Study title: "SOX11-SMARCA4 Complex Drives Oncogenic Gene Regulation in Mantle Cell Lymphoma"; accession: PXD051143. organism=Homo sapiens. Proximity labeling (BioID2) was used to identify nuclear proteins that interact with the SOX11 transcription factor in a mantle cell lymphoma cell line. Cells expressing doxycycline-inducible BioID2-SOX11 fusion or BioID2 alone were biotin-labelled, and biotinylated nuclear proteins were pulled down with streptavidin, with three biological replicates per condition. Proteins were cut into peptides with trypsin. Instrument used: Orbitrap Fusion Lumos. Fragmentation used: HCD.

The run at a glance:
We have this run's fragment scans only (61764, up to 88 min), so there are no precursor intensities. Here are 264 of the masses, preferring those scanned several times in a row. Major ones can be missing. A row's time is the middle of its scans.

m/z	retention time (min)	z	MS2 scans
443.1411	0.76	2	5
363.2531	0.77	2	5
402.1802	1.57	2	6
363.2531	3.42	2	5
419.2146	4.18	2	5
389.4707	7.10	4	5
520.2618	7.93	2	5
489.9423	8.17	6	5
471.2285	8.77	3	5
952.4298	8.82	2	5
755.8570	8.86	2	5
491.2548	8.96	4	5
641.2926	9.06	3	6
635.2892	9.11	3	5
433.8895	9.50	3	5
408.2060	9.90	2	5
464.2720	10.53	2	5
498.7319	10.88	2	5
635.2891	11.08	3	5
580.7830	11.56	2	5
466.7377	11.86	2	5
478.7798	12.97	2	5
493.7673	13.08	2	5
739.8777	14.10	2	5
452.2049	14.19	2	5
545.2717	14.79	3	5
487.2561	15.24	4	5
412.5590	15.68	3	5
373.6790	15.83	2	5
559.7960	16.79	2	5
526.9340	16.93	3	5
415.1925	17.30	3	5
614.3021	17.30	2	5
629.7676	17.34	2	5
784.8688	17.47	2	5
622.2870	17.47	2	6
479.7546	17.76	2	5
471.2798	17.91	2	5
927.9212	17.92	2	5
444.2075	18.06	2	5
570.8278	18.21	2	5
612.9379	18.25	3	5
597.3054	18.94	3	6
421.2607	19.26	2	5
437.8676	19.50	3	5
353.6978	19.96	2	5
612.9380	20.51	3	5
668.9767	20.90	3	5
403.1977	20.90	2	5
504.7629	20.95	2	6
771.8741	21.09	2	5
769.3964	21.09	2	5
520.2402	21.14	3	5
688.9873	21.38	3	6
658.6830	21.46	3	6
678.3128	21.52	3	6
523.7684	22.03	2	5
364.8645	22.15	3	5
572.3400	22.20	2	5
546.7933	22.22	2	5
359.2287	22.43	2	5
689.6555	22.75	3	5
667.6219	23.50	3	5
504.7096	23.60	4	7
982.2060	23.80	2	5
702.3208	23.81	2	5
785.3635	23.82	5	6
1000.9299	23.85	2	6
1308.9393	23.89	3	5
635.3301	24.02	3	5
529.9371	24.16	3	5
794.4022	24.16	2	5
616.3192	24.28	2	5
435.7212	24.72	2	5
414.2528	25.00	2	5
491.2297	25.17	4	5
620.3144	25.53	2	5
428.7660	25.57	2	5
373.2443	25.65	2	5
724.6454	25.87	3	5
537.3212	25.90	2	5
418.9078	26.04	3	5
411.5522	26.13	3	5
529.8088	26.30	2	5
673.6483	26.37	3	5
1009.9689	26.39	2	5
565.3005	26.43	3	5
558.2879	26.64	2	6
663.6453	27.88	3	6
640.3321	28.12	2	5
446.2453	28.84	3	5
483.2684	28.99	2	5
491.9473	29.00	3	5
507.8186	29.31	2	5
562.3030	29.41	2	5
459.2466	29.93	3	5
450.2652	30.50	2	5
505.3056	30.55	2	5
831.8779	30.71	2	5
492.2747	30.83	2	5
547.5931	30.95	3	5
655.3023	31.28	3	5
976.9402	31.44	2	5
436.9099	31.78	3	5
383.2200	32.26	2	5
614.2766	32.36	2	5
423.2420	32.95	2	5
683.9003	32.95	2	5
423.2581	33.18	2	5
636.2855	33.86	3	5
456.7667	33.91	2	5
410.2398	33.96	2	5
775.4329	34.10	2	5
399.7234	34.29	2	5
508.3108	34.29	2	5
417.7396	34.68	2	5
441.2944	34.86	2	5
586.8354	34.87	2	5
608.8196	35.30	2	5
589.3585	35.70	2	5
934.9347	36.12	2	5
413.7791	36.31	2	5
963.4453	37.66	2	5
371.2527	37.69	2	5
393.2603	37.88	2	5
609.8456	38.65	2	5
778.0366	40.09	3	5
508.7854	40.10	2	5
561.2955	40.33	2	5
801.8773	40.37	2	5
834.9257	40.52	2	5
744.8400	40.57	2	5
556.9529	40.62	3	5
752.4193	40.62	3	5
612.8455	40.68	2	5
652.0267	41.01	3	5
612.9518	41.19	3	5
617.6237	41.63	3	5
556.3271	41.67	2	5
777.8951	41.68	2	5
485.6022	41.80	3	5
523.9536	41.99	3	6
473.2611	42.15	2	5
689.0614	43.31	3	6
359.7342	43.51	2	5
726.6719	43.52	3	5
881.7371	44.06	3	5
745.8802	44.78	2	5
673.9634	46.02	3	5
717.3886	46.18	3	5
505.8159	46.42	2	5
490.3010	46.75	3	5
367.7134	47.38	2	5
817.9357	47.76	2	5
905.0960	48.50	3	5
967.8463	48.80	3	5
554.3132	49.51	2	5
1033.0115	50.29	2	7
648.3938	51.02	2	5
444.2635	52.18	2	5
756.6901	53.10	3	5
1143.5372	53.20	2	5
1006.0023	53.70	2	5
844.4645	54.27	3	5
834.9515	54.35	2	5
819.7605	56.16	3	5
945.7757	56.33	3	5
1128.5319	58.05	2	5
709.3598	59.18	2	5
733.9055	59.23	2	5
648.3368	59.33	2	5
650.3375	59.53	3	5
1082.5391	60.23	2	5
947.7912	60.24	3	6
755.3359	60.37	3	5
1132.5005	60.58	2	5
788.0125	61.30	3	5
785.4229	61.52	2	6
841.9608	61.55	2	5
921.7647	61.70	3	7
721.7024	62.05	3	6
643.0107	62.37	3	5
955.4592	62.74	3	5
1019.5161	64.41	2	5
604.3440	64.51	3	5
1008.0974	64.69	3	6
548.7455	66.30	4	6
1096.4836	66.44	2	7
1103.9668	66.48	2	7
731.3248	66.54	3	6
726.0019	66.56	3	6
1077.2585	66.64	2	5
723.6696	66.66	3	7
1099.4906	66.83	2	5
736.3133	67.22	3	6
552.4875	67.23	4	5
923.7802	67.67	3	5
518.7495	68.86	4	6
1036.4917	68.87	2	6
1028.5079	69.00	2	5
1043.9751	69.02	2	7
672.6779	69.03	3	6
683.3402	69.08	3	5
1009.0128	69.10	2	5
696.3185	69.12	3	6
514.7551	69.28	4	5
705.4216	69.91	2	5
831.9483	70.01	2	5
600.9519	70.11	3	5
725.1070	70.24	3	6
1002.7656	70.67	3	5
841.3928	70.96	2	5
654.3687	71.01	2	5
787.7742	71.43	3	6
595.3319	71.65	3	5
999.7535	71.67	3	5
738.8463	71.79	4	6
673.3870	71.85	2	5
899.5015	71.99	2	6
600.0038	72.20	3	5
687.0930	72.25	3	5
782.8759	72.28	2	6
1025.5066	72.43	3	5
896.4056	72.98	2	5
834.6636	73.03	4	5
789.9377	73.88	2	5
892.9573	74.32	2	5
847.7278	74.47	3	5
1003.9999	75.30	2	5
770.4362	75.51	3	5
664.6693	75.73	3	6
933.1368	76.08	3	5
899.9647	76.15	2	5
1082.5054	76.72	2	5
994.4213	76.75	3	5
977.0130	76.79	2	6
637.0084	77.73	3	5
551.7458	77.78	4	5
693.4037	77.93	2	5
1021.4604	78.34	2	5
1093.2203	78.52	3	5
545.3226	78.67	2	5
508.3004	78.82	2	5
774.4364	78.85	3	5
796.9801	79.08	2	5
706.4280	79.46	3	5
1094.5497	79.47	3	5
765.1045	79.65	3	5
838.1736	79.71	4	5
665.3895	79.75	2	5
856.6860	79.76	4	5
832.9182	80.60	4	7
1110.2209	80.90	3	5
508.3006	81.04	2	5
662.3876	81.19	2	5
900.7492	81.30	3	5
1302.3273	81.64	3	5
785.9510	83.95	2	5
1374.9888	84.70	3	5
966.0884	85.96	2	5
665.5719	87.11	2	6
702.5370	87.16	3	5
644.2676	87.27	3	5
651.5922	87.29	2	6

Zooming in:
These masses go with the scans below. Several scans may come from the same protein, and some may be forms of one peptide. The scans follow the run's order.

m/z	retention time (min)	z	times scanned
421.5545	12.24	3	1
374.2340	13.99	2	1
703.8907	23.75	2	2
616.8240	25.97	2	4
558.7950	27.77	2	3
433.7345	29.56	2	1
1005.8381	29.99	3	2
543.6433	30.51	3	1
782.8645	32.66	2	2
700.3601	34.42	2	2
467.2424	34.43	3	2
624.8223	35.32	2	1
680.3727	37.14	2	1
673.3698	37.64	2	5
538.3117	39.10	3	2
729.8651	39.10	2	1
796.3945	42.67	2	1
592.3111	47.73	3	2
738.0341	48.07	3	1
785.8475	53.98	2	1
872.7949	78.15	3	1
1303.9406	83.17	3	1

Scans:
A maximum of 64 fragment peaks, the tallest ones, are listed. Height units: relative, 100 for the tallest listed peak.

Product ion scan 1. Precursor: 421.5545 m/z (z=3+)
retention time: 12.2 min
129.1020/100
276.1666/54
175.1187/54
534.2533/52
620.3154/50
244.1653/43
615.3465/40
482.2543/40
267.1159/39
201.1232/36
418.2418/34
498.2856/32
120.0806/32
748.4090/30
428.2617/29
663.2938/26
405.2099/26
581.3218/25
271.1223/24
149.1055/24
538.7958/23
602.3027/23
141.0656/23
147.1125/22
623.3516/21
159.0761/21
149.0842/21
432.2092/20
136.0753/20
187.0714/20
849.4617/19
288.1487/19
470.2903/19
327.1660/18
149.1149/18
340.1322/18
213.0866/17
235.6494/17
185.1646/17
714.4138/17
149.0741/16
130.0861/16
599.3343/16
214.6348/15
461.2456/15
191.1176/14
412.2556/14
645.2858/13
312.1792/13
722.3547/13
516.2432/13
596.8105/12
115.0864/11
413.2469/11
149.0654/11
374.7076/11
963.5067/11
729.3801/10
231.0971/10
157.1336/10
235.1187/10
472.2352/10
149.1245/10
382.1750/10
Match: ADINTKW(ox)AATR (confidence 0.90)
Peaks accounted for:
m/z 175.1187: y(1)
m/z 276.1666: y(2)
m/z 418.2418: y(4)
m/z 620.3154: y(5)
m/z 748.4090: y(6)
m/z 374.7076: y(6)^2
m/z 849.4617: y(7)
m/z 963.5067: y(8)
m/z 482.2543: y(8)^2
m/z 538.7958: y(9)^2
m/z 187.0714: b(2)
m/z 602.3027: y(5)-18
m/z 159.0761: a(2)

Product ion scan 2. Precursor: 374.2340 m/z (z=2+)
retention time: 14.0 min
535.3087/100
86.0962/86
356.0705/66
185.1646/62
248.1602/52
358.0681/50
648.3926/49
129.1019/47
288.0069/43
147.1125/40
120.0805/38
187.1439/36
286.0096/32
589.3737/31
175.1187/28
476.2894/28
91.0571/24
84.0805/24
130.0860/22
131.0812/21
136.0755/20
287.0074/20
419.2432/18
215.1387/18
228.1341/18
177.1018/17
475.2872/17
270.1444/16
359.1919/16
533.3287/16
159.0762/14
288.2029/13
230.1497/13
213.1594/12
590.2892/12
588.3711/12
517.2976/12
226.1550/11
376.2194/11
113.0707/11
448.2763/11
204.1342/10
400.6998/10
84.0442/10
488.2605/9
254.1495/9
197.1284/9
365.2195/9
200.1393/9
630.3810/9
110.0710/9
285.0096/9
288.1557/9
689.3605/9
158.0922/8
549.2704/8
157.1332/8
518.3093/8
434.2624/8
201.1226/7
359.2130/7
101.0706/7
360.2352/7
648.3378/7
Match: VLSSLTK (confidence 0.95)
Peaks accounted for:
m/z 147.1125: y(1)
m/z 248.1602: y(2)
m/z 448.2763: y(4)
m/z 535.3087: y(5)
m/z 648.3926: y(6)
m/z 213.1594: b(2)
m/z 129.1019: y(1)-18
m/z 130.0860: y(1)-17
m/z 230.1497: y(2)-18
m/z 517.2976: y(5)-18
m/z 630.3810: y(6)-18
m/z 185.1646: a(2)
m/z 270.1444: int(LSS-18)
m/z 288.1557: int(LSS)
m/z 84.0805: immonium K-17
m/z 86.0962: immonium L/I

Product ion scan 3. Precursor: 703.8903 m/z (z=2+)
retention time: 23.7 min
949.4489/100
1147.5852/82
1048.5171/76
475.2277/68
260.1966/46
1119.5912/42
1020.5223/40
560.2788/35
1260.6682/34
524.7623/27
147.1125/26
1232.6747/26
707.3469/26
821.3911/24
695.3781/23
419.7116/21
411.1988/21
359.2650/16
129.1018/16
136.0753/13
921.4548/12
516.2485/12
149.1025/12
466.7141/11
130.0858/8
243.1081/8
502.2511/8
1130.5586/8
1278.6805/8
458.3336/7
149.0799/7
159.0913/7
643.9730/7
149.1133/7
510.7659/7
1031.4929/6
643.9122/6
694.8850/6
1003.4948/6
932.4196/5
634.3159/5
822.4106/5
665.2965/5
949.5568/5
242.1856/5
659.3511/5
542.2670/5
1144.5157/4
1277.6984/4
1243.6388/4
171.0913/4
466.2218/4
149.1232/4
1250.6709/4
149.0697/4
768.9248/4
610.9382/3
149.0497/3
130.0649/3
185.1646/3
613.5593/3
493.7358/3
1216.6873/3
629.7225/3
Match: RTNSTFNQVVLK (confidence 0.99)
Peaks accounted for:
m/z 147.1125: y(1)
m/z 260.1966: y(2)
m/z 359.2650: y(3)
m/z 458.3336: y(4)
m/z 1250.6709: y(11)
m/z 560.2788: b(5)
m/z 707.3469: b(6)
m/z 821.3911: b(7)
m/z 411.1988: b(7)^2
m/z 949.4489: b(8)
m/z 475.2277: b(8)^2
m/z 1048.5171: b(9)
m/z 524.7623: b(9)^2
m/z 1147.5852: b(10)
m/z 1260.6682: b(11)
m/z 129.1018: y(1)-18
m/z 130.0858: y(1)-17
m/z 242.1856: y(2)-18
m/z 542.2670: b(5)-18
m/z 932.4196: b(8)-17
m/z 466.2218: b(8)-18^2
m/z 466.7141: b(8)-17^2
m/z 1031.4929: b(9)-17
m/z 516.2485: b(9)-17^2
m/z 1130.5586: b(10)-17
m/z 1243.6388: b(11)-17
m/z 921.4548: a(8)
m/z 1020.5223: a(9)
m/z 1119.5912: a(10)
m/z 1232.6747: a(11)
m/z 694.8850: prec-18^2
m/z 695.3781: prec-17^2
m/z 243.1081: int(NQ)

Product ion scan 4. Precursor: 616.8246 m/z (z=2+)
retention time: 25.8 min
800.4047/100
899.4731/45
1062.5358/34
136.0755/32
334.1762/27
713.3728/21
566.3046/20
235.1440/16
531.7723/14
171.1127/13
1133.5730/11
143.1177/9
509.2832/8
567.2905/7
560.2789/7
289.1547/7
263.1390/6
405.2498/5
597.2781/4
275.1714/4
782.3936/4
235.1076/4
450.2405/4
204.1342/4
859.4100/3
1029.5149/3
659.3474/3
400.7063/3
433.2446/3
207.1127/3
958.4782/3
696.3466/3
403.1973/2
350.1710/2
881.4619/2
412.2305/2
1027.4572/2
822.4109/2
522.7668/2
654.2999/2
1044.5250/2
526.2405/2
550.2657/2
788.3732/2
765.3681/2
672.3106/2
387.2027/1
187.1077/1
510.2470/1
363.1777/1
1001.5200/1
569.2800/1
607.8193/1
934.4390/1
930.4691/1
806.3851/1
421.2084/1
Match: VAYVSFGPHAGK (confidence 0.99)
Peaks accounted for:
m/z 204.1342: y(2)
m/z 275.1714: y(3)
m/z 412.2305: y(4)
m/z 509.2832: y(5)
m/z 566.3046: y(6)
m/z 713.3728: y(7)
m/z 800.4047: y(8)
m/z 400.7063: y(8)^2
m/z 899.4731: y(9)
m/z 450.2405: y(9)^2
m/z 1062.5358: y(10)
m/z 531.7723: y(10)^2
m/z 1133.5730: y(11)
m/z 567.2905: y(11)^2
m/z 171.1127: b(2)
m/z 334.1762: b(3)
m/z 433.2446: b(4)
m/z 958.4782: b(9)
m/z 1029.5149: b(10)
m/z 187.1077: y(2)-17
m/z 696.3466: y(7)-17
m/z 782.3936: y(8)-18
m/z 881.4619: y(9)-18
m/z 1044.5250: y(10)-18
m/z 522.7668: y(10)-18^2
m/z 143.1177: a(2)
m/z 405.2498: a(4)
m/z 1001.5200: a(10)
m/z 607.8193: prec-18^2
m/z 207.1127: int(AY-28)
m/z 235.1076: int(AY)
m/z 235.1440: int(YV-28)
m/z 263.1390: int(YV)
m/z 350.1710: int(YVS)
m/z 363.1777: int(GPHA)
m/z 421.2084: int(AYVS)
m/z 136.0755: immonium Y

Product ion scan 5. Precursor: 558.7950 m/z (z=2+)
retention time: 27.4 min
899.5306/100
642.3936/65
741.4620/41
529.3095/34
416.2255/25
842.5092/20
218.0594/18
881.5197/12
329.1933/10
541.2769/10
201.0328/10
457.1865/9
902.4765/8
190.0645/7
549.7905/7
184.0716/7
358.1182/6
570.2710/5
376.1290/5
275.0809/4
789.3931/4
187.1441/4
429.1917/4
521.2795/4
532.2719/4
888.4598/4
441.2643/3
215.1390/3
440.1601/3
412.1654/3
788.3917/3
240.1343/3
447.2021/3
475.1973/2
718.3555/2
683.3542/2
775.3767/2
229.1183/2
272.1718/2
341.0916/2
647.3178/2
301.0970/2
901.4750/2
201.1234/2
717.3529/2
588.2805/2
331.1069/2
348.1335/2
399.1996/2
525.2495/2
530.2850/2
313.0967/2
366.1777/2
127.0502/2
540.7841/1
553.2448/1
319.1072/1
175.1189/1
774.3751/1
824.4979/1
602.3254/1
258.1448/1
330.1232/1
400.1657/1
Match: GC(cam)GTVLLSGPR (confidence 0.99)
Peaks accounted for:
m/z 175.1189: y(1)
m/z 272.1718: y(2)
m/z 329.1933: y(3)
m/z 416.2255: y(4)
m/z 529.3095: y(5)
m/z 642.3936: y(6)
m/z 741.4620: y(7)
m/z 842.5092: y(8)
m/z 899.5306: y(9)
m/z 530.2850: y(10)^2
m/z 218.0594: b(2)
m/z 275.0809: b(3)
m/z 376.1290: b(4)
m/z 475.1973: b(5)
m/z 588.2805: b(6)
m/z 788.3917: b(8)
m/z 399.1996: y(4)-17
m/z 824.4979: y(8)-18
m/z 881.5197: y(9)-18
m/z 441.2643: y(9)-18^2
m/z 521.2795: y(10)-18^2
m/z 358.1182: b(4)-18
m/z 457.1865: b(5)-18
m/z 570.2710: b(6)-18
m/z 683.3542: b(7)-18
m/z 190.0645: a(2)
m/z 348.1335: a(4)
m/z 447.2021: a(5)
m/z 549.7905: prec-18^2
m/z 201.1234: int(TV)
m/z 240.1343: int(GTV-18)
m/z 258.1448: int(GTV)
m/z 301.0970: int(C(cam)GT-18)
m/z 319.1072: int(C(cam)GT)

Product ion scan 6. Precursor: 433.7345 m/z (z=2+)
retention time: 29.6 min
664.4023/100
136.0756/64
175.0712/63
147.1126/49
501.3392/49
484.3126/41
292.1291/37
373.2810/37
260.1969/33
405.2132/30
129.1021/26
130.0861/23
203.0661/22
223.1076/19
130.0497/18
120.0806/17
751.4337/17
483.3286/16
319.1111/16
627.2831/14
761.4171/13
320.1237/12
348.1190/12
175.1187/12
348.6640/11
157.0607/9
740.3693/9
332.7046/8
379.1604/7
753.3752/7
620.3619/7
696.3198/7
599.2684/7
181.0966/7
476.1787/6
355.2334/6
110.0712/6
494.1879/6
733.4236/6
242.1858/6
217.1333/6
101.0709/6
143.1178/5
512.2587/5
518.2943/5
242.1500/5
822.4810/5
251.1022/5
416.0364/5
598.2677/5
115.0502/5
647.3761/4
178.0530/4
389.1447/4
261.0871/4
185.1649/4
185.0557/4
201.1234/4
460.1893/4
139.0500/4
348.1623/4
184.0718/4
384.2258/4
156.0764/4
Match: DSYQLLK (confidence 0.99)
Peaks accounted for:
m/z 147.1126: y(1)
m/z 260.1969: y(2)
m/z 373.2810: y(3)
m/z 501.3392: y(4)
m/z 664.4023: y(5)
m/z 332.7046: y(5)^2
m/z 751.4337: y(6)
m/z 203.0661: b(2)
m/z 494.1879: b(4)
m/z 129.1021: y(1)-18
m/z 130.0861: y(1)-17
m/z 242.1858: y(2)-18
m/z 483.3286: y(4)-18
m/z 484.3126: y(4)-17
m/z 647.3761: y(5)-17
m/z 733.4236: y(6)-18
m/z 185.0557: b(2)-18
m/z 348.1190: b(3)-18
m/z 476.1787: b(4)-18
m/z 175.0712: a(2)
m/z 223.1076: int(SY-28)
m/z 242.1500: int(QL)
m/z 251.1022: int(SY)
m/z 292.1291: int(YQ)
m/z 355.2334: int(QLL)
m/z 379.1604: int(SYQ)
m/z 405.2132: int(YQL)
m/z 518.2943: int(YQLL)
m/z 101.0709: immonium Q
m/z 136.0756: immonium Y

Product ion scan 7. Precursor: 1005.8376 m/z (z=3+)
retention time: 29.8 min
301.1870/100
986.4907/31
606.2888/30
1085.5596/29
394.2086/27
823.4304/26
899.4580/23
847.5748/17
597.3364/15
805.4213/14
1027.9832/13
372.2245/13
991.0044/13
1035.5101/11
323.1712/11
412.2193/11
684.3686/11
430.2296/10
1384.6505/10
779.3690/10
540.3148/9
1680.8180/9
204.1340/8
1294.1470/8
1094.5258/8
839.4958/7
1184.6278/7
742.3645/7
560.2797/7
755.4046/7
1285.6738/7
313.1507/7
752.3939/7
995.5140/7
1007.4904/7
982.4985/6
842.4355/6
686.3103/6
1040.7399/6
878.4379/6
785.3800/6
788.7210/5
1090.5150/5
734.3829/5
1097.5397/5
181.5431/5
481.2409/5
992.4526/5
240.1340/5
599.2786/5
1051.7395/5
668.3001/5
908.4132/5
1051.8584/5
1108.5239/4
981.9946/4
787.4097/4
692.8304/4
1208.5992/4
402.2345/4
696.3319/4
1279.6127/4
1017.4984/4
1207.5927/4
Match: VTASAPGPAAPDPPGTGASGATVVSGSASGPAAPGK (confidence 0.90)
Peaks accounted for:
m/z 204.1340: y(2)
m/z 301.1870: y(3)
m/z 372.2245: y(4)
m/z 540.3148: y(6)
m/z 597.3364: y(7)
m/z 684.3686: y(8)
m/z 755.4046: y(9)
m/z 842.4355: y(10)
m/z 899.4580: y(11)
m/z 986.4907: y(12)
m/z 1085.5596: y(13)
m/z 1184.6278: y(14)
m/z 1285.6738: y(15)
m/z 991.0044: y(24)^2
m/z 430.2296: b(5)
m/z 752.3939: b(9)
m/z 823.4304: b(10)
m/z 1035.5101: b(12)
m/z 981.9946: y(24)-18^2
m/z 982.4985: y(24)-17^2
m/z 1207.5927: y(29)-18^2
m/z 412.2193: b(5)-18
m/z 734.3829: b(9)-18
m/z 805.4213: b(10)-18
m/z 1017.4984: b(12)-18
m/z 402.2345: a(5)
m/z 240.1340: int(PAA)
m/z 313.1507: int(SAPG)
m/z 323.1712: int(APGP)
m/z 394.2086: int(PGPAA)
m/z 481.2409: int(PPGTGA)

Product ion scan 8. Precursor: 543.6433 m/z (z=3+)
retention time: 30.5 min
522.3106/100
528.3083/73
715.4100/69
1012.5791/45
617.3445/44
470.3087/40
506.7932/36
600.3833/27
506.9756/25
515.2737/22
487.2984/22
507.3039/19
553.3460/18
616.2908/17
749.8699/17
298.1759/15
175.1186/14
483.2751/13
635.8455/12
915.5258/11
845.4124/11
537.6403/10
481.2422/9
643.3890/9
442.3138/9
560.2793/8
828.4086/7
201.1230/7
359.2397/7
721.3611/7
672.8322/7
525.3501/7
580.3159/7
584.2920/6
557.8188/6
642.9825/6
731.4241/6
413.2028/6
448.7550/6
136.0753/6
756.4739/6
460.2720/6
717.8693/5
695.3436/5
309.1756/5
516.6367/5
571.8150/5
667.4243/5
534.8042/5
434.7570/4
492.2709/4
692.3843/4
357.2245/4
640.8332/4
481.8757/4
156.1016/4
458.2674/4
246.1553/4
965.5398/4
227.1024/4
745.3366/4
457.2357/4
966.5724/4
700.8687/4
Match: RVTIM(ox)PK(lac)DIQLAR (confidence 0.75)
Peaks accounted for:
m/z 175.1186: y(1)
m/z 246.1553: y(2)
m/z 359.2397: y(3)
m/z 487.2984: y(4)
m/z 600.3833: y(5)
m/z 715.4100: y(6)
m/z 915.5258: y(7)
m/z 458.2674: y(7)^2
m/z 1012.5791: y(8)
m/z 506.7932: y(8)^2
m/z 580.3159: y(9)^2
m/z 357.2245: b(3)
m/z 470.3087: b(4)
m/z 617.3445: b(5)
m/z 309.1756: b(5)^2
m/z 515.2737: b(8)^2
m/z 571.8150: b(9)^2
m/z 635.8455: b(10)^2
m/z 692.3843: b(11)^2
m/z 553.3460: b(5)-64
m/z 448.7550: b(7)-18^2
m/z 965.5398: b(8)-64
m/z 442.3138: a(4)
m/z 522.3106: prec-64^3
m/z 537.6403: prec-18^3
m/z 201.1230: int(VT)
m/z 298.1759: int(PK(lac))
m/z 413.2028: int(PK(lac)D)

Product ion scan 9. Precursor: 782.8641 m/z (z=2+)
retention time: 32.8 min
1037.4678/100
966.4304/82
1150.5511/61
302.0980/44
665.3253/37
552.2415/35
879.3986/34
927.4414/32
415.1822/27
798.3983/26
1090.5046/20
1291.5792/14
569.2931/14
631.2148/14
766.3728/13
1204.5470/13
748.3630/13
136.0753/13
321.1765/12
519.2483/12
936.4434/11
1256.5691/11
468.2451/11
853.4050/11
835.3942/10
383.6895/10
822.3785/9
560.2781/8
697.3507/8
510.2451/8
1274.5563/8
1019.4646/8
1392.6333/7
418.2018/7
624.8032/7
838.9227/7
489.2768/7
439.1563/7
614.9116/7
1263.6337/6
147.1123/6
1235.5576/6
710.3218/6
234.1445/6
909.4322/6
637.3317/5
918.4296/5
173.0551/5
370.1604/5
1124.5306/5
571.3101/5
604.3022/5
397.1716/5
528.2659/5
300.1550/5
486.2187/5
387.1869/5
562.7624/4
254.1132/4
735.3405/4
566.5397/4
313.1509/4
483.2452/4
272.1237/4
Match: DGEILASGSMDNTVR (confidence 0.99)
Peaks accounted for:
m/z 489.2768: y(4)
m/z 604.3022: y(5)
m/z 735.3405: y(6)
m/z 822.3785: y(7)
m/z 879.3986: y(8)
m/z 966.4304: y(9)
m/z 1037.4678: y(10)
m/z 1150.5511: y(11)
m/z 1263.6337: y(12)
m/z 173.0551: b(2)
m/z 302.0980: b(3)
m/z 415.1822: b(4)
m/z 528.2659: b(5)
m/z 1019.4646: y(10)-18
m/z 397.1716: b(4)-18
m/z 387.1869: a(4)
m/z 300.1550: int(GEI)
Likely also present: HGDEIITSTTSNYETQTFSSK [z=3] - y(1) 147.1123, y(2) 234.1445, y(3) 321.1765, b(4) 439.1563, y(4) 468.2451, b(5) 552.2415, y(5) 569.2931, b(6) 665.3253, y(6) 697.3507, b(7) 766.3728, y(7) 798.3983, b(8) 853.4050, y(8) 927.4414, y(9) 1090.5046, y(10) 1204.5470, b(12) 1256.5691, y(11) 1291.5792, y(12) 1392.6333

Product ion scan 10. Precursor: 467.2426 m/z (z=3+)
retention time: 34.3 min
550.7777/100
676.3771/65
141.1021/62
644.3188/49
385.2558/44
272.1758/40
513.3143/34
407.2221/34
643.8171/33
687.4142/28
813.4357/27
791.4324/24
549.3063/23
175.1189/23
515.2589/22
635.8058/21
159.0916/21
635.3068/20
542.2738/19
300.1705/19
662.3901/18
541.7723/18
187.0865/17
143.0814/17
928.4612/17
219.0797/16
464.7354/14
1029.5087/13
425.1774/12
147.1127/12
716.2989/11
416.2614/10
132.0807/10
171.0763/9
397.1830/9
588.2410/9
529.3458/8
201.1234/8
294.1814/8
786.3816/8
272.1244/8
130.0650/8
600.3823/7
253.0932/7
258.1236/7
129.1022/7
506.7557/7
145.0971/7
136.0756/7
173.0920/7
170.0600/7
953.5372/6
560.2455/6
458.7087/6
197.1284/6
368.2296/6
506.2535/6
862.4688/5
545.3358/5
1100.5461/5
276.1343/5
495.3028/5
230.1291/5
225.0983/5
Match: LWATDHYQPLR (confidence 0.99)
Peaks accounted for:
m/z 175.1189: y(1)
m/z 385.2558: y(3)
m/z 513.3143: y(4)
m/z 676.3771: y(5)
m/z 813.4357: y(6)
m/z 407.2221: y(6)^2
m/z 928.4612: y(7)
m/z 464.7354: y(7)^2
m/z 1029.5087: y(8)
m/z 515.2589: y(8)^2
m/z 1100.5461: y(9)
m/z 550.7777: y(9)^2
m/z 643.8171: y(10)^2
m/z 300.1705: b(2)
m/z 368.2296: y(3)-17
m/z 495.3028: y(4)-18
m/z 506.2535: y(8)-18^2
m/z 541.7723: y(9)-18^2
m/z 635.3068: y(10)-17^2
m/z 272.1758: a(2)
m/z 145.0971: int(AT-28)
m/z 173.0920: int(AT)
m/z 225.0983: int(DH-28)
m/z 230.1291: int(WA-28)
m/z 253.0932: int(DH)
m/z 258.1236: int(WA)
m/z 425.1774: int(ATDH)
m/z 136.0756: immonium Y
m/z 159.0916: immonium W
m/z 506.7557: y(8)-18^2 M+1
m/z 542.2738: y(9)-18^2 M+1
m/z 635.8058: y(10)-17^2 M+1
m/z 644.3188: y(10)^2 M+1
Likely also present: AAEISAMLK [z=2] - b(2) 143.0814, y(1) 147.1127, b(3) 272.1244, y(5) 549.3063, y(6) 662.3901, y(7) 791.4324, y(8) 862.4688

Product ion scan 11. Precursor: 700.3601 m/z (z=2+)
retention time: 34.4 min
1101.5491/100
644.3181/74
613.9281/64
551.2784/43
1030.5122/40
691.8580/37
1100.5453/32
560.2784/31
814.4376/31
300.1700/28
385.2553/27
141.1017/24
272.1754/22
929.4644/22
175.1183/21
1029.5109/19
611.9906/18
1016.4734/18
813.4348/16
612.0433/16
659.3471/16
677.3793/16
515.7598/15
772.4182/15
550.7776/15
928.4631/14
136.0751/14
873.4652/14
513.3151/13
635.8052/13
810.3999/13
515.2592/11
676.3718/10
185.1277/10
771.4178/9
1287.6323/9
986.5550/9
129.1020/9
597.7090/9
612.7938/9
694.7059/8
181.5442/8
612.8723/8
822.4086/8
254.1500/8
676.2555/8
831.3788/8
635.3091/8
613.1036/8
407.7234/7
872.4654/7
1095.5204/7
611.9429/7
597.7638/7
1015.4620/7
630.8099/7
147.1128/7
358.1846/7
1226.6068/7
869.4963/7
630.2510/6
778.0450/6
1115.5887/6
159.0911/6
The same neutral mass as scan 10, in a different charge state and at about the same time. The peaks in common include scan 10's y(4), y(5), y(6), y(7), y(8), y(8)^2, y(9) and y(9)^2.
Match: LWATDHYQPLR (confidence 0.99)
Peaks accounted for:
m/z 175.1183: y(1)
m/z 385.2553: y(3)
m/z 513.3151: y(4)
m/z 676.3718: y(5)
m/z 813.4348: y(6)
m/z 928.4631: y(7)
m/z 1029.5109: y(8)
m/z 515.2592: y(8)^2
m/z 1100.5453: y(9)
m/z 550.7776: y(9)^2
m/z 300.1700: b(2)
m/z 1015.4620: b(8)
m/z 659.3471: y(5)-17
m/z 635.3091: y(10)-17^2
m/z 272.1754: a(2)
m/z 136.0751: immonium Y
m/z 159.0911: immonium W

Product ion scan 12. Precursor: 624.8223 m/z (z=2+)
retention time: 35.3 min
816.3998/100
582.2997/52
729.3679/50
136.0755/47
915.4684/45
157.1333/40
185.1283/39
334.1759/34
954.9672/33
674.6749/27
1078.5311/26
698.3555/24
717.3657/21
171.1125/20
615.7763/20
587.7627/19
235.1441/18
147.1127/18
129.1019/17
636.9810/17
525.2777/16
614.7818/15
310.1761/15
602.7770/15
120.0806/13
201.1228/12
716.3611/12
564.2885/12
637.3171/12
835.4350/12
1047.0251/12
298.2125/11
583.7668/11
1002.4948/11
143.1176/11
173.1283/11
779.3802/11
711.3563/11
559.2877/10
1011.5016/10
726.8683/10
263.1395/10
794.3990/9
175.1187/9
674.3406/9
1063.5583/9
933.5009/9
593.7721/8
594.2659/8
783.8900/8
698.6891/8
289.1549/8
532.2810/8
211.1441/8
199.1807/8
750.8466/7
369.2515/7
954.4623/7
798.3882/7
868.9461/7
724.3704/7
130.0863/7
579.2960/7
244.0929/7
Against scan 4, the neutral mass is about 16.00 Da heavier. Recurring here: scan 4's b(2) and b(3). Moved by the same mass: scan 4's y(5) to 525.2777, y(6) to 582.2997, y(7) to 729.3679, y(8) to 816.3998, y(9) to 915.4684.
Match: VAYVSFGPH(ox)AGK (confidence 0.65) / VAYVSFGP(ox)HAGK (confidence 0.10)
These differ only in where the modification sits.
Fragments explained for the first candidate:
m/z 147.1127: y(1)
m/z 525.2777: y(5)
m/z 582.2997: y(6)
m/z 729.3679: y(7)
m/z 816.3998: y(8)
m/z 915.4684: y(9)
m/z 1078.5311: y(10)
m/z 171.1125: b(2)
m/z 334.1759: b(3)
m/z 724.3704: b(7)
m/z 129.1019: y(1)-18
m/z 130.0863: y(1)-17
m/z 798.3882: y(8)-18
m/z 143.1176: a(2)
m/z 235.1441: int(YV-28)
m/z 263.1395: int(YV)
m/z 120.0806: immonium F
m/z 136.0755: immonium Y

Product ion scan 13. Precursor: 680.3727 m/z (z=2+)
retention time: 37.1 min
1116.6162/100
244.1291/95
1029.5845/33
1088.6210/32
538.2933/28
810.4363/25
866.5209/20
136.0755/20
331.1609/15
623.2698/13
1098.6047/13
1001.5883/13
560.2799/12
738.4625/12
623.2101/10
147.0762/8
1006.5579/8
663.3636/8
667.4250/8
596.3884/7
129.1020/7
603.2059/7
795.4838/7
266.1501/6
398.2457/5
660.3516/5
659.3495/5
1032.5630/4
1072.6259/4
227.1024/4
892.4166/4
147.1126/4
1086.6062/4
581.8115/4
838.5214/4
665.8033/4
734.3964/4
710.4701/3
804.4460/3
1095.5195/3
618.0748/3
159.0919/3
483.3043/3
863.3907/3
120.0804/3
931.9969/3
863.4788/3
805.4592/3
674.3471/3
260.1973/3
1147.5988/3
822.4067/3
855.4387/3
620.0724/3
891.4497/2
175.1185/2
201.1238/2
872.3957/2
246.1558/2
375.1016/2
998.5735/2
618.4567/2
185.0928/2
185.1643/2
Match: RNLVLAAGAYSPQ (confidence 0.99)
Peaks accounted for:
m/z 147.0762: y(1)
m/z 244.1291: y(2)
m/z 331.1609: y(3)
m/z 483.3043: b(4)
m/z 596.3884: b(5)
m/z 667.4250: b(6)
m/z 738.4625: b(7)
m/z 795.4838: b(8)
m/z 398.2457: b(8)^2
m/z 866.5209: b(9)
m/z 1029.5845: b(10)
m/z 1116.6162: b(11)
m/z 227.1024: y(2)-17
m/z 1098.6047: b(11)-18
m/z 710.4701: a(7)
m/z 838.5214: a(9)
m/z 1001.5883: a(10)
m/z 1088.6210: a(11)
m/z 185.0928: int(SP)
m/z 136.0755: immonium Y

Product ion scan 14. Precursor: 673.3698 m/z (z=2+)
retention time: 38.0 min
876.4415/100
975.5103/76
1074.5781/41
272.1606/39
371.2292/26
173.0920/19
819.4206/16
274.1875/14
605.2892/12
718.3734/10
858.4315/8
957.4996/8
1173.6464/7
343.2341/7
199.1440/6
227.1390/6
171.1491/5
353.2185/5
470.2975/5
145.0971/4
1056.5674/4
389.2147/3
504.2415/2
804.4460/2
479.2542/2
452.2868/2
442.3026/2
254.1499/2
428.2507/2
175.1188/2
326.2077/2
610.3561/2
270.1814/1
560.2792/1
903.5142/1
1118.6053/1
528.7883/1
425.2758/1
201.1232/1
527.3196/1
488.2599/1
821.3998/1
Match: TAVVVGTITDDVR (confidence 0.99)
Peaks accounted for:
m/z 175.1188: y(1)
m/z 274.1875: y(2)
m/z 389.2147: y(3)
m/z 504.2415: y(4)
m/z 605.2892: y(5)
m/z 718.3734: y(6)
m/z 819.4206: y(7)
m/z 876.4415: y(8)
m/z 975.5103: y(9)
m/z 488.2599: y(9)^2
m/z 1074.5781: y(10)
m/z 1173.6464: y(11)
m/z 173.0920: b(2)
m/z 272.1606: b(3)
m/z 371.2292: b(4)
m/z 470.2975: b(5)
m/z 527.3196: b(6)
m/z 858.4315: y(8)-18
m/z 957.4996: y(9)-18
m/z 479.2542: y(9)-18^2
m/z 1056.5674: y(10)-18
m/z 528.7883: y(10)-18^2
m/z 254.1499: b(3)-18
m/z 353.2185: b(4)-18
m/z 452.2868: b(5)-18
m/z 610.3561: b(7)-18
m/z 145.0971: a(2)
m/z 343.2341: a(4)
m/z 442.3026: a(5)
m/z 171.1491: int(VV-28)
m/z 199.1440: int(VV)
m/z 270.1814: int(AVV)

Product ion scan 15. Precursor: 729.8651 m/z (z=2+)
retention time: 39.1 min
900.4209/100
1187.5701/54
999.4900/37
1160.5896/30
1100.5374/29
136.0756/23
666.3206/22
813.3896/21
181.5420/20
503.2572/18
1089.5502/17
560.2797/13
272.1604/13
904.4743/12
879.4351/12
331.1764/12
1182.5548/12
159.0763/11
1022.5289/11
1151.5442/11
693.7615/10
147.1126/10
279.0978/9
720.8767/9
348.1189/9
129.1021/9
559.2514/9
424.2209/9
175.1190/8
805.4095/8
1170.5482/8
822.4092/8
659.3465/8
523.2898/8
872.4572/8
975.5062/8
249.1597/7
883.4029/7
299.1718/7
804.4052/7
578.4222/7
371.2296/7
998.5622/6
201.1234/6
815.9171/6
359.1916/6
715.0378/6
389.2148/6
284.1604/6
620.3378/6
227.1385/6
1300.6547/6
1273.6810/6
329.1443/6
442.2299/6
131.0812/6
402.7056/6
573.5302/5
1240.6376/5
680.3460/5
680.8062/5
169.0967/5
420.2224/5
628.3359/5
Match: SALSTVSFYNQNK (confidence 0.99)
Peaks accounted for:
m/z 147.1126: y(1)
m/z 389.2148: y(3)
m/z 503.2572: y(4)
m/z 666.3206: y(5)
m/z 813.3896: y(6)
m/z 900.4209: y(7)
m/z 999.4900: y(8)
m/z 1100.5374: y(9)
m/z 1187.5701: y(10)
m/z 1300.6547: y(11)
m/z 159.0763: b(2)
m/z 272.1604: b(3)
m/z 359.1916: b(4)
m/z 129.1021: y(1)-18
m/z 883.4029: y(7)-17
m/z 1170.5482: y(10)-17
m/z 442.2299: b(5)-18
m/z 628.3359: b(7)-18
m/z 131.0812: a(2)
m/z 201.1234: int(LS)
m/z 136.0756: immonium Y

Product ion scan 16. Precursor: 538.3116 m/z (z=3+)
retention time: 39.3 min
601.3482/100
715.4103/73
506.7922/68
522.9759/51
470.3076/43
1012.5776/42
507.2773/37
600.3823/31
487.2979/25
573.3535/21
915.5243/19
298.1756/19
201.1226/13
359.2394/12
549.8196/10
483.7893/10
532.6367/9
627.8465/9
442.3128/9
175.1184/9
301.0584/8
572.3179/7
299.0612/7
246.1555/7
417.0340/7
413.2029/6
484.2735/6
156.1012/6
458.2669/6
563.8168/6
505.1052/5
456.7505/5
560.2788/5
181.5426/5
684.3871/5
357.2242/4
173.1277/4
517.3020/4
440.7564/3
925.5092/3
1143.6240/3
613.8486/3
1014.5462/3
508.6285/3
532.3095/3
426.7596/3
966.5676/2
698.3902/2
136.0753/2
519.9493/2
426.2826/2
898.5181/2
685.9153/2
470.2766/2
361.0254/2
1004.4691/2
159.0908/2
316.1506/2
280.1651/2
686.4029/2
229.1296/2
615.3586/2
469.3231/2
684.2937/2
Match: RVTIMPK(lac)DIQLAR (confidence 0.75)
Peaks accounted for:
m/z 175.1184: y(1)
m/z 246.1555: y(2)
m/z 359.2394: y(3)
m/z 487.2979: y(4)
m/z 600.3823: y(5)
m/z 715.4103: y(6)
m/z 915.5243: y(7)
m/z 458.2669: y(7)^2
m/z 1012.5776: y(8)
m/z 506.7922: y(8)^2
m/z 1143.6240: y(9)
m/z 572.3179: y(9)^2
m/z 357.2242: b(3)
m/z 470.3076: b(4)
m/z 601.3482: b(5)
m/z 898.5181: b(7)
m/z 507.2773: b(8)^2
m/z 563.8168: b(9)^2
m/z 627.8465: b(10)^2
m/z 684.3871: b(11)^2
m/z 229.1296: y(2)-17
m/z 470.2766: y(4)-17
m/z 440.7564: b(7)-18^2
m/z 442.3128: a(4)
m/z 573.3535: a(5)
m/z 532.3095: prec-18^3
m/z 532.6367: prec-17^3
m/z 173.1277: int(VT-28)
m/z 201.1226: int(VT)
m/z 298.1756: int(PK(lac))
m/z 316.1506: int(K(lac)D)
m/z 413.2029: int(PK(lac)D)

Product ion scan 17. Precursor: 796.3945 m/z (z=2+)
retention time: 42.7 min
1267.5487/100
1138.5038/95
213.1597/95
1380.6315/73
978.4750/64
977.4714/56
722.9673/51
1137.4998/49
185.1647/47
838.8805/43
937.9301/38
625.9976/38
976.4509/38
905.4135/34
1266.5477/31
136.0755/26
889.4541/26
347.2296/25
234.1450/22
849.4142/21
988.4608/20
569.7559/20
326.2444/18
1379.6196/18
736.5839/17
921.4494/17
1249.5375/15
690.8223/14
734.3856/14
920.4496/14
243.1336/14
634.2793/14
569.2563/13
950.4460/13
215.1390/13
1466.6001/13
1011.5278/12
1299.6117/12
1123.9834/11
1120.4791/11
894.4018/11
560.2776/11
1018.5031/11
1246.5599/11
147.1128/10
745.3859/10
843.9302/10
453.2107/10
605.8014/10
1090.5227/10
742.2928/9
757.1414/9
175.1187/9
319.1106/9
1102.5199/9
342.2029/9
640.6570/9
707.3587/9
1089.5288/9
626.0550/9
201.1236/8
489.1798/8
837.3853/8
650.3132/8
Match: LVIEC(cam)GADC(cam)NILSK (confidence 0.99)
Peaks accounted for:
m/z 147.1128: y(1)
m/z 234.1450: y(2)
m/z 347.2296: y(3)
m/z 734.3856: y(6)
m/z 849.4142: y(7)
m/z 920.4496: y(8)
m/z 977.4714: y(9)
m/z 1137.4998: y(10)
m/z 569.2563: y(10)^2
m/z 1266.5477: y(11)
m/z 1379.6196: y(12)
m/z 213.1597: b(2)
m/z 326.2444: b(3)
m/z 1120.4791: y(10)-17
m/z 185.1647: a(2)
m/z 342.2029: int(VIE)
m/z 978.4750: y(9) M+1

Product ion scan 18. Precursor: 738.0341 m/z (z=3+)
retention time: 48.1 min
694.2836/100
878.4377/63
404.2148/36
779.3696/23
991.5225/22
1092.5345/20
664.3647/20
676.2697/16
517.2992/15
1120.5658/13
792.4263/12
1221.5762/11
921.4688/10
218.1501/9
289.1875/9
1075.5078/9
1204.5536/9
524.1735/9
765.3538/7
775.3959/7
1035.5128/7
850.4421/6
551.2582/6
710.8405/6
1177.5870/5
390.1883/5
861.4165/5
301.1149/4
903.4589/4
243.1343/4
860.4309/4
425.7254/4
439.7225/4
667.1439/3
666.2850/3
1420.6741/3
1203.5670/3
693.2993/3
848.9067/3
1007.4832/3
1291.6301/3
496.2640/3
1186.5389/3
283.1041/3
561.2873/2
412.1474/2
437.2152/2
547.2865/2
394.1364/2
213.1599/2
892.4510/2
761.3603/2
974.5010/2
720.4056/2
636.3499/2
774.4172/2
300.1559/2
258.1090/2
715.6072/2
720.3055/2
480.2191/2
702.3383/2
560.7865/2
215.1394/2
Match: LGEHNIDVLEGNEQFIN(deam)AAK (confidence 0.98)
Peaks accounted for:
m/z 218.1501: y(2)
m/z 289.1875: y(3)
m/z 404.2148: y(4)
m/z 517.2992: y(5)
m/z 664.3647: y(6)
m/z 792.4263: y(7)
m/z 921.4688: y(8)
m/z 1035.5128: y(9)
m/z 1092.5345: y(10)
m/z 1221.5762: y(11)
m/z 300.1559: b(3)
m/z 437.2152: b(4)
m/z 551.2582: b(5)
m/z 779.3696: b(7)
m/z 390.1883: b(7)^2
m/z 878.4377: b(8)
m/z 439.7225: b(8)^2
m/z 991.5225: b(9)
m/z 496.2640: b(9)^2
m/z 1120.5658: b(10)
m/z 560.7865: b(10)^2
m/z 1177.5870: b(11)
m/z 1291.6301: b(12)
m/z 1420.6741: b(13)
m/z 710.8405: b(13)^2
m/z 775.3959: y(7)-17
m/z 903.4589: y(8)-18
m/z 1075.5078: y(10)-17
m/z 1203.5670: y(11)-18
m/z 1204.5536: y(11)-17
m/z 761.3603: b(7)-18
m/z 860.4309: b(8)-18
m/z 861.4165: b(8)-17
m/z 974.5010: b(9)-17
m/z 850.4421: a(8)
m/z 213.1599: int(VL)
m/z 215.1394: int(LE-28)
m/z 243.1343: int(LE)
m/z 258.1090: int(EQ)
m/z 283.1041: int(EGN-18)
m/z 301.1149: int(EGN)
m/z 480.2191: int(HNID)
m/z 561.2873: b(10)^2 M+1

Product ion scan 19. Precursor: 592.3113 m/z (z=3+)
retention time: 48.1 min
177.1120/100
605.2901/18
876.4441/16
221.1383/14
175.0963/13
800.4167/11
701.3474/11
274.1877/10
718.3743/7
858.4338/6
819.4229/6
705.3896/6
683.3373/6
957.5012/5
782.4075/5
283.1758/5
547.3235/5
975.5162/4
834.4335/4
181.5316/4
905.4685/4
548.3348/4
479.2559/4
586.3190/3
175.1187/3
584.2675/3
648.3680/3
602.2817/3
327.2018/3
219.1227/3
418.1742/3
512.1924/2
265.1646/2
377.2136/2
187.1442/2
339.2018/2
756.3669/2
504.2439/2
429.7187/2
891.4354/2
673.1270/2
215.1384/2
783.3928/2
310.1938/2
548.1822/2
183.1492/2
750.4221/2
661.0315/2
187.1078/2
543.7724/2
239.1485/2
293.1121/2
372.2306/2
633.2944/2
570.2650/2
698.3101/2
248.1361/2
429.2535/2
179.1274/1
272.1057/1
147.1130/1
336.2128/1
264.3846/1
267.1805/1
Compared with scan 14, this peptide measures about 429.19 Da heavier. Shared peaks include scan 14's y(1), y(2), y(4), y(5), y(6), y(7), y(8) and y(9). Moved by the same mass: that scan's b(2) to 602.2817 (b(5) here), b(3) to 701.3474 (b(6) here), b(4) to 800.4167 (b(7) here).
Match: ENK(cm)TAVVVGTITDDVR (confidence 0.70)
Peaks accounted for:
m/z 175.1187: y(1)
m/z 274.1877: y(2)
m/z 504.2439: y(4)
m/z 605.2901: y(5)
m/z 718.3743: y(6)
m/z 819.4229: y(7)
m/z 876.4441: y(8)
m/z 975.5162: y(9)
m/z 602.2817: b(5)
m/z 701.3474: b(6)
m/z 800.4167: b(7)
m/z 858.4338: y(8)-18
m/z 429.7187: y(8)-18^2
m/z 957.5012: y(9)-18
m/z 479.2559: y(9)-18^2
m/z 584.2675: b(5)-18
m/z 683.3373: b(6)-18
m/z 782.4075: b(7)-18
m/z 783.3928: b(7)-17

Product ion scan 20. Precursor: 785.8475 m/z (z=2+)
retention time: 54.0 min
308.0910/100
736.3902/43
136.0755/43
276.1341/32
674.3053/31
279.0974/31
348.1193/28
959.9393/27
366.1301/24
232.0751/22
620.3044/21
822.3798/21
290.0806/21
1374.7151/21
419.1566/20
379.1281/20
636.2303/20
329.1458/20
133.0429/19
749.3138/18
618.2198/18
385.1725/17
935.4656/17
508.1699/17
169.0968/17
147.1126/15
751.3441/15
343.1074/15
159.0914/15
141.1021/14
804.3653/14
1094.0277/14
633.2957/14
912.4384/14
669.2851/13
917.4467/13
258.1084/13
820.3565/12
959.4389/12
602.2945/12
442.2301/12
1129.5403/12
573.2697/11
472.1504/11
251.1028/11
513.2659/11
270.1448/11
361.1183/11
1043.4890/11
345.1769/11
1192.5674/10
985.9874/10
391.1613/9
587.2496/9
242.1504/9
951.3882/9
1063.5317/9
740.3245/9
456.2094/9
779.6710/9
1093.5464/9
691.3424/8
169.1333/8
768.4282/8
Match: FQSSAVMALQEAC(cam)E (confidence 0.99)
Peaks accounted for:
m/z 308.0910: y(2)
m/z 379.1281: y(3)
m/z 508.1699: y(4)
m/z 636.2303: y(5)
m/z 749.3138: y(6)
m/z 820.3565: y(7)
m/z 951.3882: y(8)
m/z 276.1341: b(2)
m/z 620.3044: b(6)
m/z 751.3441: b(7)
m/z 822.3798: b(8)
m/z 935.4656: b(9)
m/z 1063.5317: b(10)
m/z 1192.5674: b(11)
m/z 290.0806: y(2)-18
m/z 361.1183: y(3)-18
m/z 618.2198: y(5)-18
m/z 602.2945: b(6)-18
m/z 804.3653: b(8)-18
m/z 917.4467: b(9)-18
m/z 329.1458: int(QEA)
m/z 345.1769: int(SSAV)
m/z 442.2301: int(ALQE)
m/z 133.0429: immonium C(cam)

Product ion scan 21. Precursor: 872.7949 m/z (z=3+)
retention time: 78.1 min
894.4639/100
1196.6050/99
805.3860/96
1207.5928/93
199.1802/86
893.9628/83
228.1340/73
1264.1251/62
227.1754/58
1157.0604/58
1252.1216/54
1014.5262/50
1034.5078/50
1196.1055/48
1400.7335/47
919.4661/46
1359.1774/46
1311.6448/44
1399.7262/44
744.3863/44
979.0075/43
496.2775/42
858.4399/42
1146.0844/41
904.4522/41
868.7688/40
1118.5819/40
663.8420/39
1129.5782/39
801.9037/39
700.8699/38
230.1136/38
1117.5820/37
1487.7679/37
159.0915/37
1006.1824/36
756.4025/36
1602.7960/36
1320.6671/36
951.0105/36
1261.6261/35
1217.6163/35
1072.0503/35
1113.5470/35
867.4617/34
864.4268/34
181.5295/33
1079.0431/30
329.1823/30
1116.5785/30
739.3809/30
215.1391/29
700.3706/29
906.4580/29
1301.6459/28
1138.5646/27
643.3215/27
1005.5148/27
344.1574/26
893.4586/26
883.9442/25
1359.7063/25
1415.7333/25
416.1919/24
Match: ILTFDQLALDSPK(cm)GC(cam)GTVLLSGPR (confidence 0.40)
Peaks accounted for:
m/z 1116.5785: y(11)
m/z 1399.7262: y(13)
m/z 700.3706: y(13)^2
m/z 893.4586: y(17)^2
m/z 227.1754: b(2)
m/z 643.3215: y(12)-17^2
m/z 1005.5148: y(19)-17^2
m/z 199.1802: a(2)
m/z 700.8699: y(13)^2 M+1
m/z 1117.5820: y(11) M+1
m/z 1118.5819: y(11) M+2
m/z 1400.7335: y(13) M+1

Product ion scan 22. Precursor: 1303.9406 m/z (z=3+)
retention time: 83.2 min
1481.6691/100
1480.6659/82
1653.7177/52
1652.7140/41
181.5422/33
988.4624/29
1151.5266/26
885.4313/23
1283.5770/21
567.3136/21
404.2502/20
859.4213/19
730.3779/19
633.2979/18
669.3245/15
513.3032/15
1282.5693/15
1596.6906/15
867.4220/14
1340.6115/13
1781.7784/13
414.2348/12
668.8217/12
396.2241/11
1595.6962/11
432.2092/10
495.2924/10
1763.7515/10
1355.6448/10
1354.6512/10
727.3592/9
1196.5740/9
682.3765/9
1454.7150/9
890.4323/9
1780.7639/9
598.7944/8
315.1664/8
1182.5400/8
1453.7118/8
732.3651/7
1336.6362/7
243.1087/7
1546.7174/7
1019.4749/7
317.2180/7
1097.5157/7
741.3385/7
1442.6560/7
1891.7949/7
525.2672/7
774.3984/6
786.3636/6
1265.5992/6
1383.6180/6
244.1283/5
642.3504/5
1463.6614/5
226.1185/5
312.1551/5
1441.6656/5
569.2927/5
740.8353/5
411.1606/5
Match: VGSVAVEDQPDVSAVLSAYNQQGDPTMYEEYYSGLK (confidence 0.99)
Peaks accounted for:
m/z 317.2180: y(3)
m/z 404.2502: y(4)
m/z 567.3136: y(5)
m/z 730.3779: y(6)
m/z 859.4213: y(7)
m/z 988.4624: y(8)
m/z 1151.5266: y(9)
m/z 1282.5693: y(10)
m/z 1383.6180: y(11)
m/z 1480.6659: y(12)
m/z 740.8353: y(12)^2
m/z 1595.6962: y(13)
m/z 1652.7140: y(14)
m/z 1780.7639: y(15)
m/z 244.1283: b(3)
m/z 414.2348: b(5)
m/z 513.3032: b(6)
m/z 642.3504: b(7)
m/z 885.4313: b(9)
m/z 1097.5157: b(11)
m/z 1196.5740: b(12)
m/z 1354.6512: b(14)
m/z 1453.7118: b(15)
m/z 1763.7515: y(15)-17
m/z 1891.7949: y(16)-17
m/z 226.1185: b(3)-18
m/z 396.2241: b(5)-18
m/z 495.2924: b(6)-18
m/z 867.4220: b(9)-18
m/z 1265.5992: b(13)-18
m/z 1336.6362: b(14)-18
m/z 243.1087: int(NQ)
m/z 312.1551: int(PDV)
m/z 315.1664: int(GSVA)
m/z 569.2927: int(PDVSAV)
m/z 741.3385: y(12)^2 M+1
m/z 1283.5770: y(10) M+1
m/z 1355.6448: b(14) M+1
m/z 1454.7150: b(15) M+1
m/z 1481.6691: y(12) M+1
m/z 1596.6906: y(13) M+1
m/z 1653.7177: y(14) M+1
m/z 1781.7784: y(15) M+1

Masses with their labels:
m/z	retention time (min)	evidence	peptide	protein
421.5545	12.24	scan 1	ADINTKW(ox)AATR	RPL14
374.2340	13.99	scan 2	VLSSLTK	TAF5
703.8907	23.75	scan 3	RTNSTFNQVVLK	RPL18
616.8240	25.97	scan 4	VAYVSFGPHAGK	RPL14
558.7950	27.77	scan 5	GC(cam)GTVLLSGPR	RPL18
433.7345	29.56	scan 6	DSYQLLK	TAF5
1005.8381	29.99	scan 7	VTASAPGPAAPDPPGTGASGATVVSGSASGPAAPGK	TAF5
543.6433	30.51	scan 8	RVTIM(ox)PK(lac)DIQLAR (uncertain)	H3C1 (or a close relative), if the peptide is right
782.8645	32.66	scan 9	DGEILASGSMDNTVR	TAF5
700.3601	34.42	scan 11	LWATDHYQPLR	TAF5
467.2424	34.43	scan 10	LWATDHYQPLR	TAF5
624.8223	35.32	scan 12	VAYVSFGPH(ox)AGK (uncertain)	RPL14, if the peptide is right
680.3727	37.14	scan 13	RNLVLAAGAYSPQ	TAF5
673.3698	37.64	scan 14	TAVVVGTITDDVR	RPL18
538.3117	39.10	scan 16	RVTIMPK(lac)DIQLAR (uncertain)	H3C1 (or a close relative), if the peptide is right
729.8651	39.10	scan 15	SALSTVSFYNQNK	ESCO2
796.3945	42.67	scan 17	LVIEC(cam)GADC(cam)NILSK	MPHOSPH8
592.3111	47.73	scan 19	ENK(cm)TAVVVGTITDDVR (uncertain)	RPL18, if the peptide is right
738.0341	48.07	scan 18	LGEHNIDVLEGNEQFIN(deam)AAK	Trypsin (P00761) of Sus scrofa, a contaminant
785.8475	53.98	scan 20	FQSSAVMALQEAC(cam)E	H3C1 (or a close relative)
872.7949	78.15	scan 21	ILTFDQLALDSPK(cm)GC(cam)GTVLLSGPR (only a guess)	RPL18, if the peptide is right
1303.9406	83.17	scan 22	VGSVAVEDQPDVSAVLSAYNQQGDPTMYEEYYSGLK	TAF5

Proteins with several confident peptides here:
- Scans 1 and 4: 2 peptides of Large ribosomal subunit protein eL14 (RPL14, P50914). These scans cover residues 12-23 and 80-90 of its 215 residues. Scan 12 may belong here too.
- Scans 2, 6, 7, 9, 10, 11, 13 and 22: 7 peptides of Transcription initiation factor TFIID subunit 5 (TAF5, Q15542). These scans cover residues 151-222, 281-287, 312-318, 611-621, 722-736 and 788-800 of its 800 residues.
- Scans 3, 5 and 14: 3 peptides of Large ribosomal subunit protein eL18 (RPL18, Q07020). These scans cover residues 38-49, 79-91 and 133-143 of its 188 residues. Scans 19 and 21 may belong here too.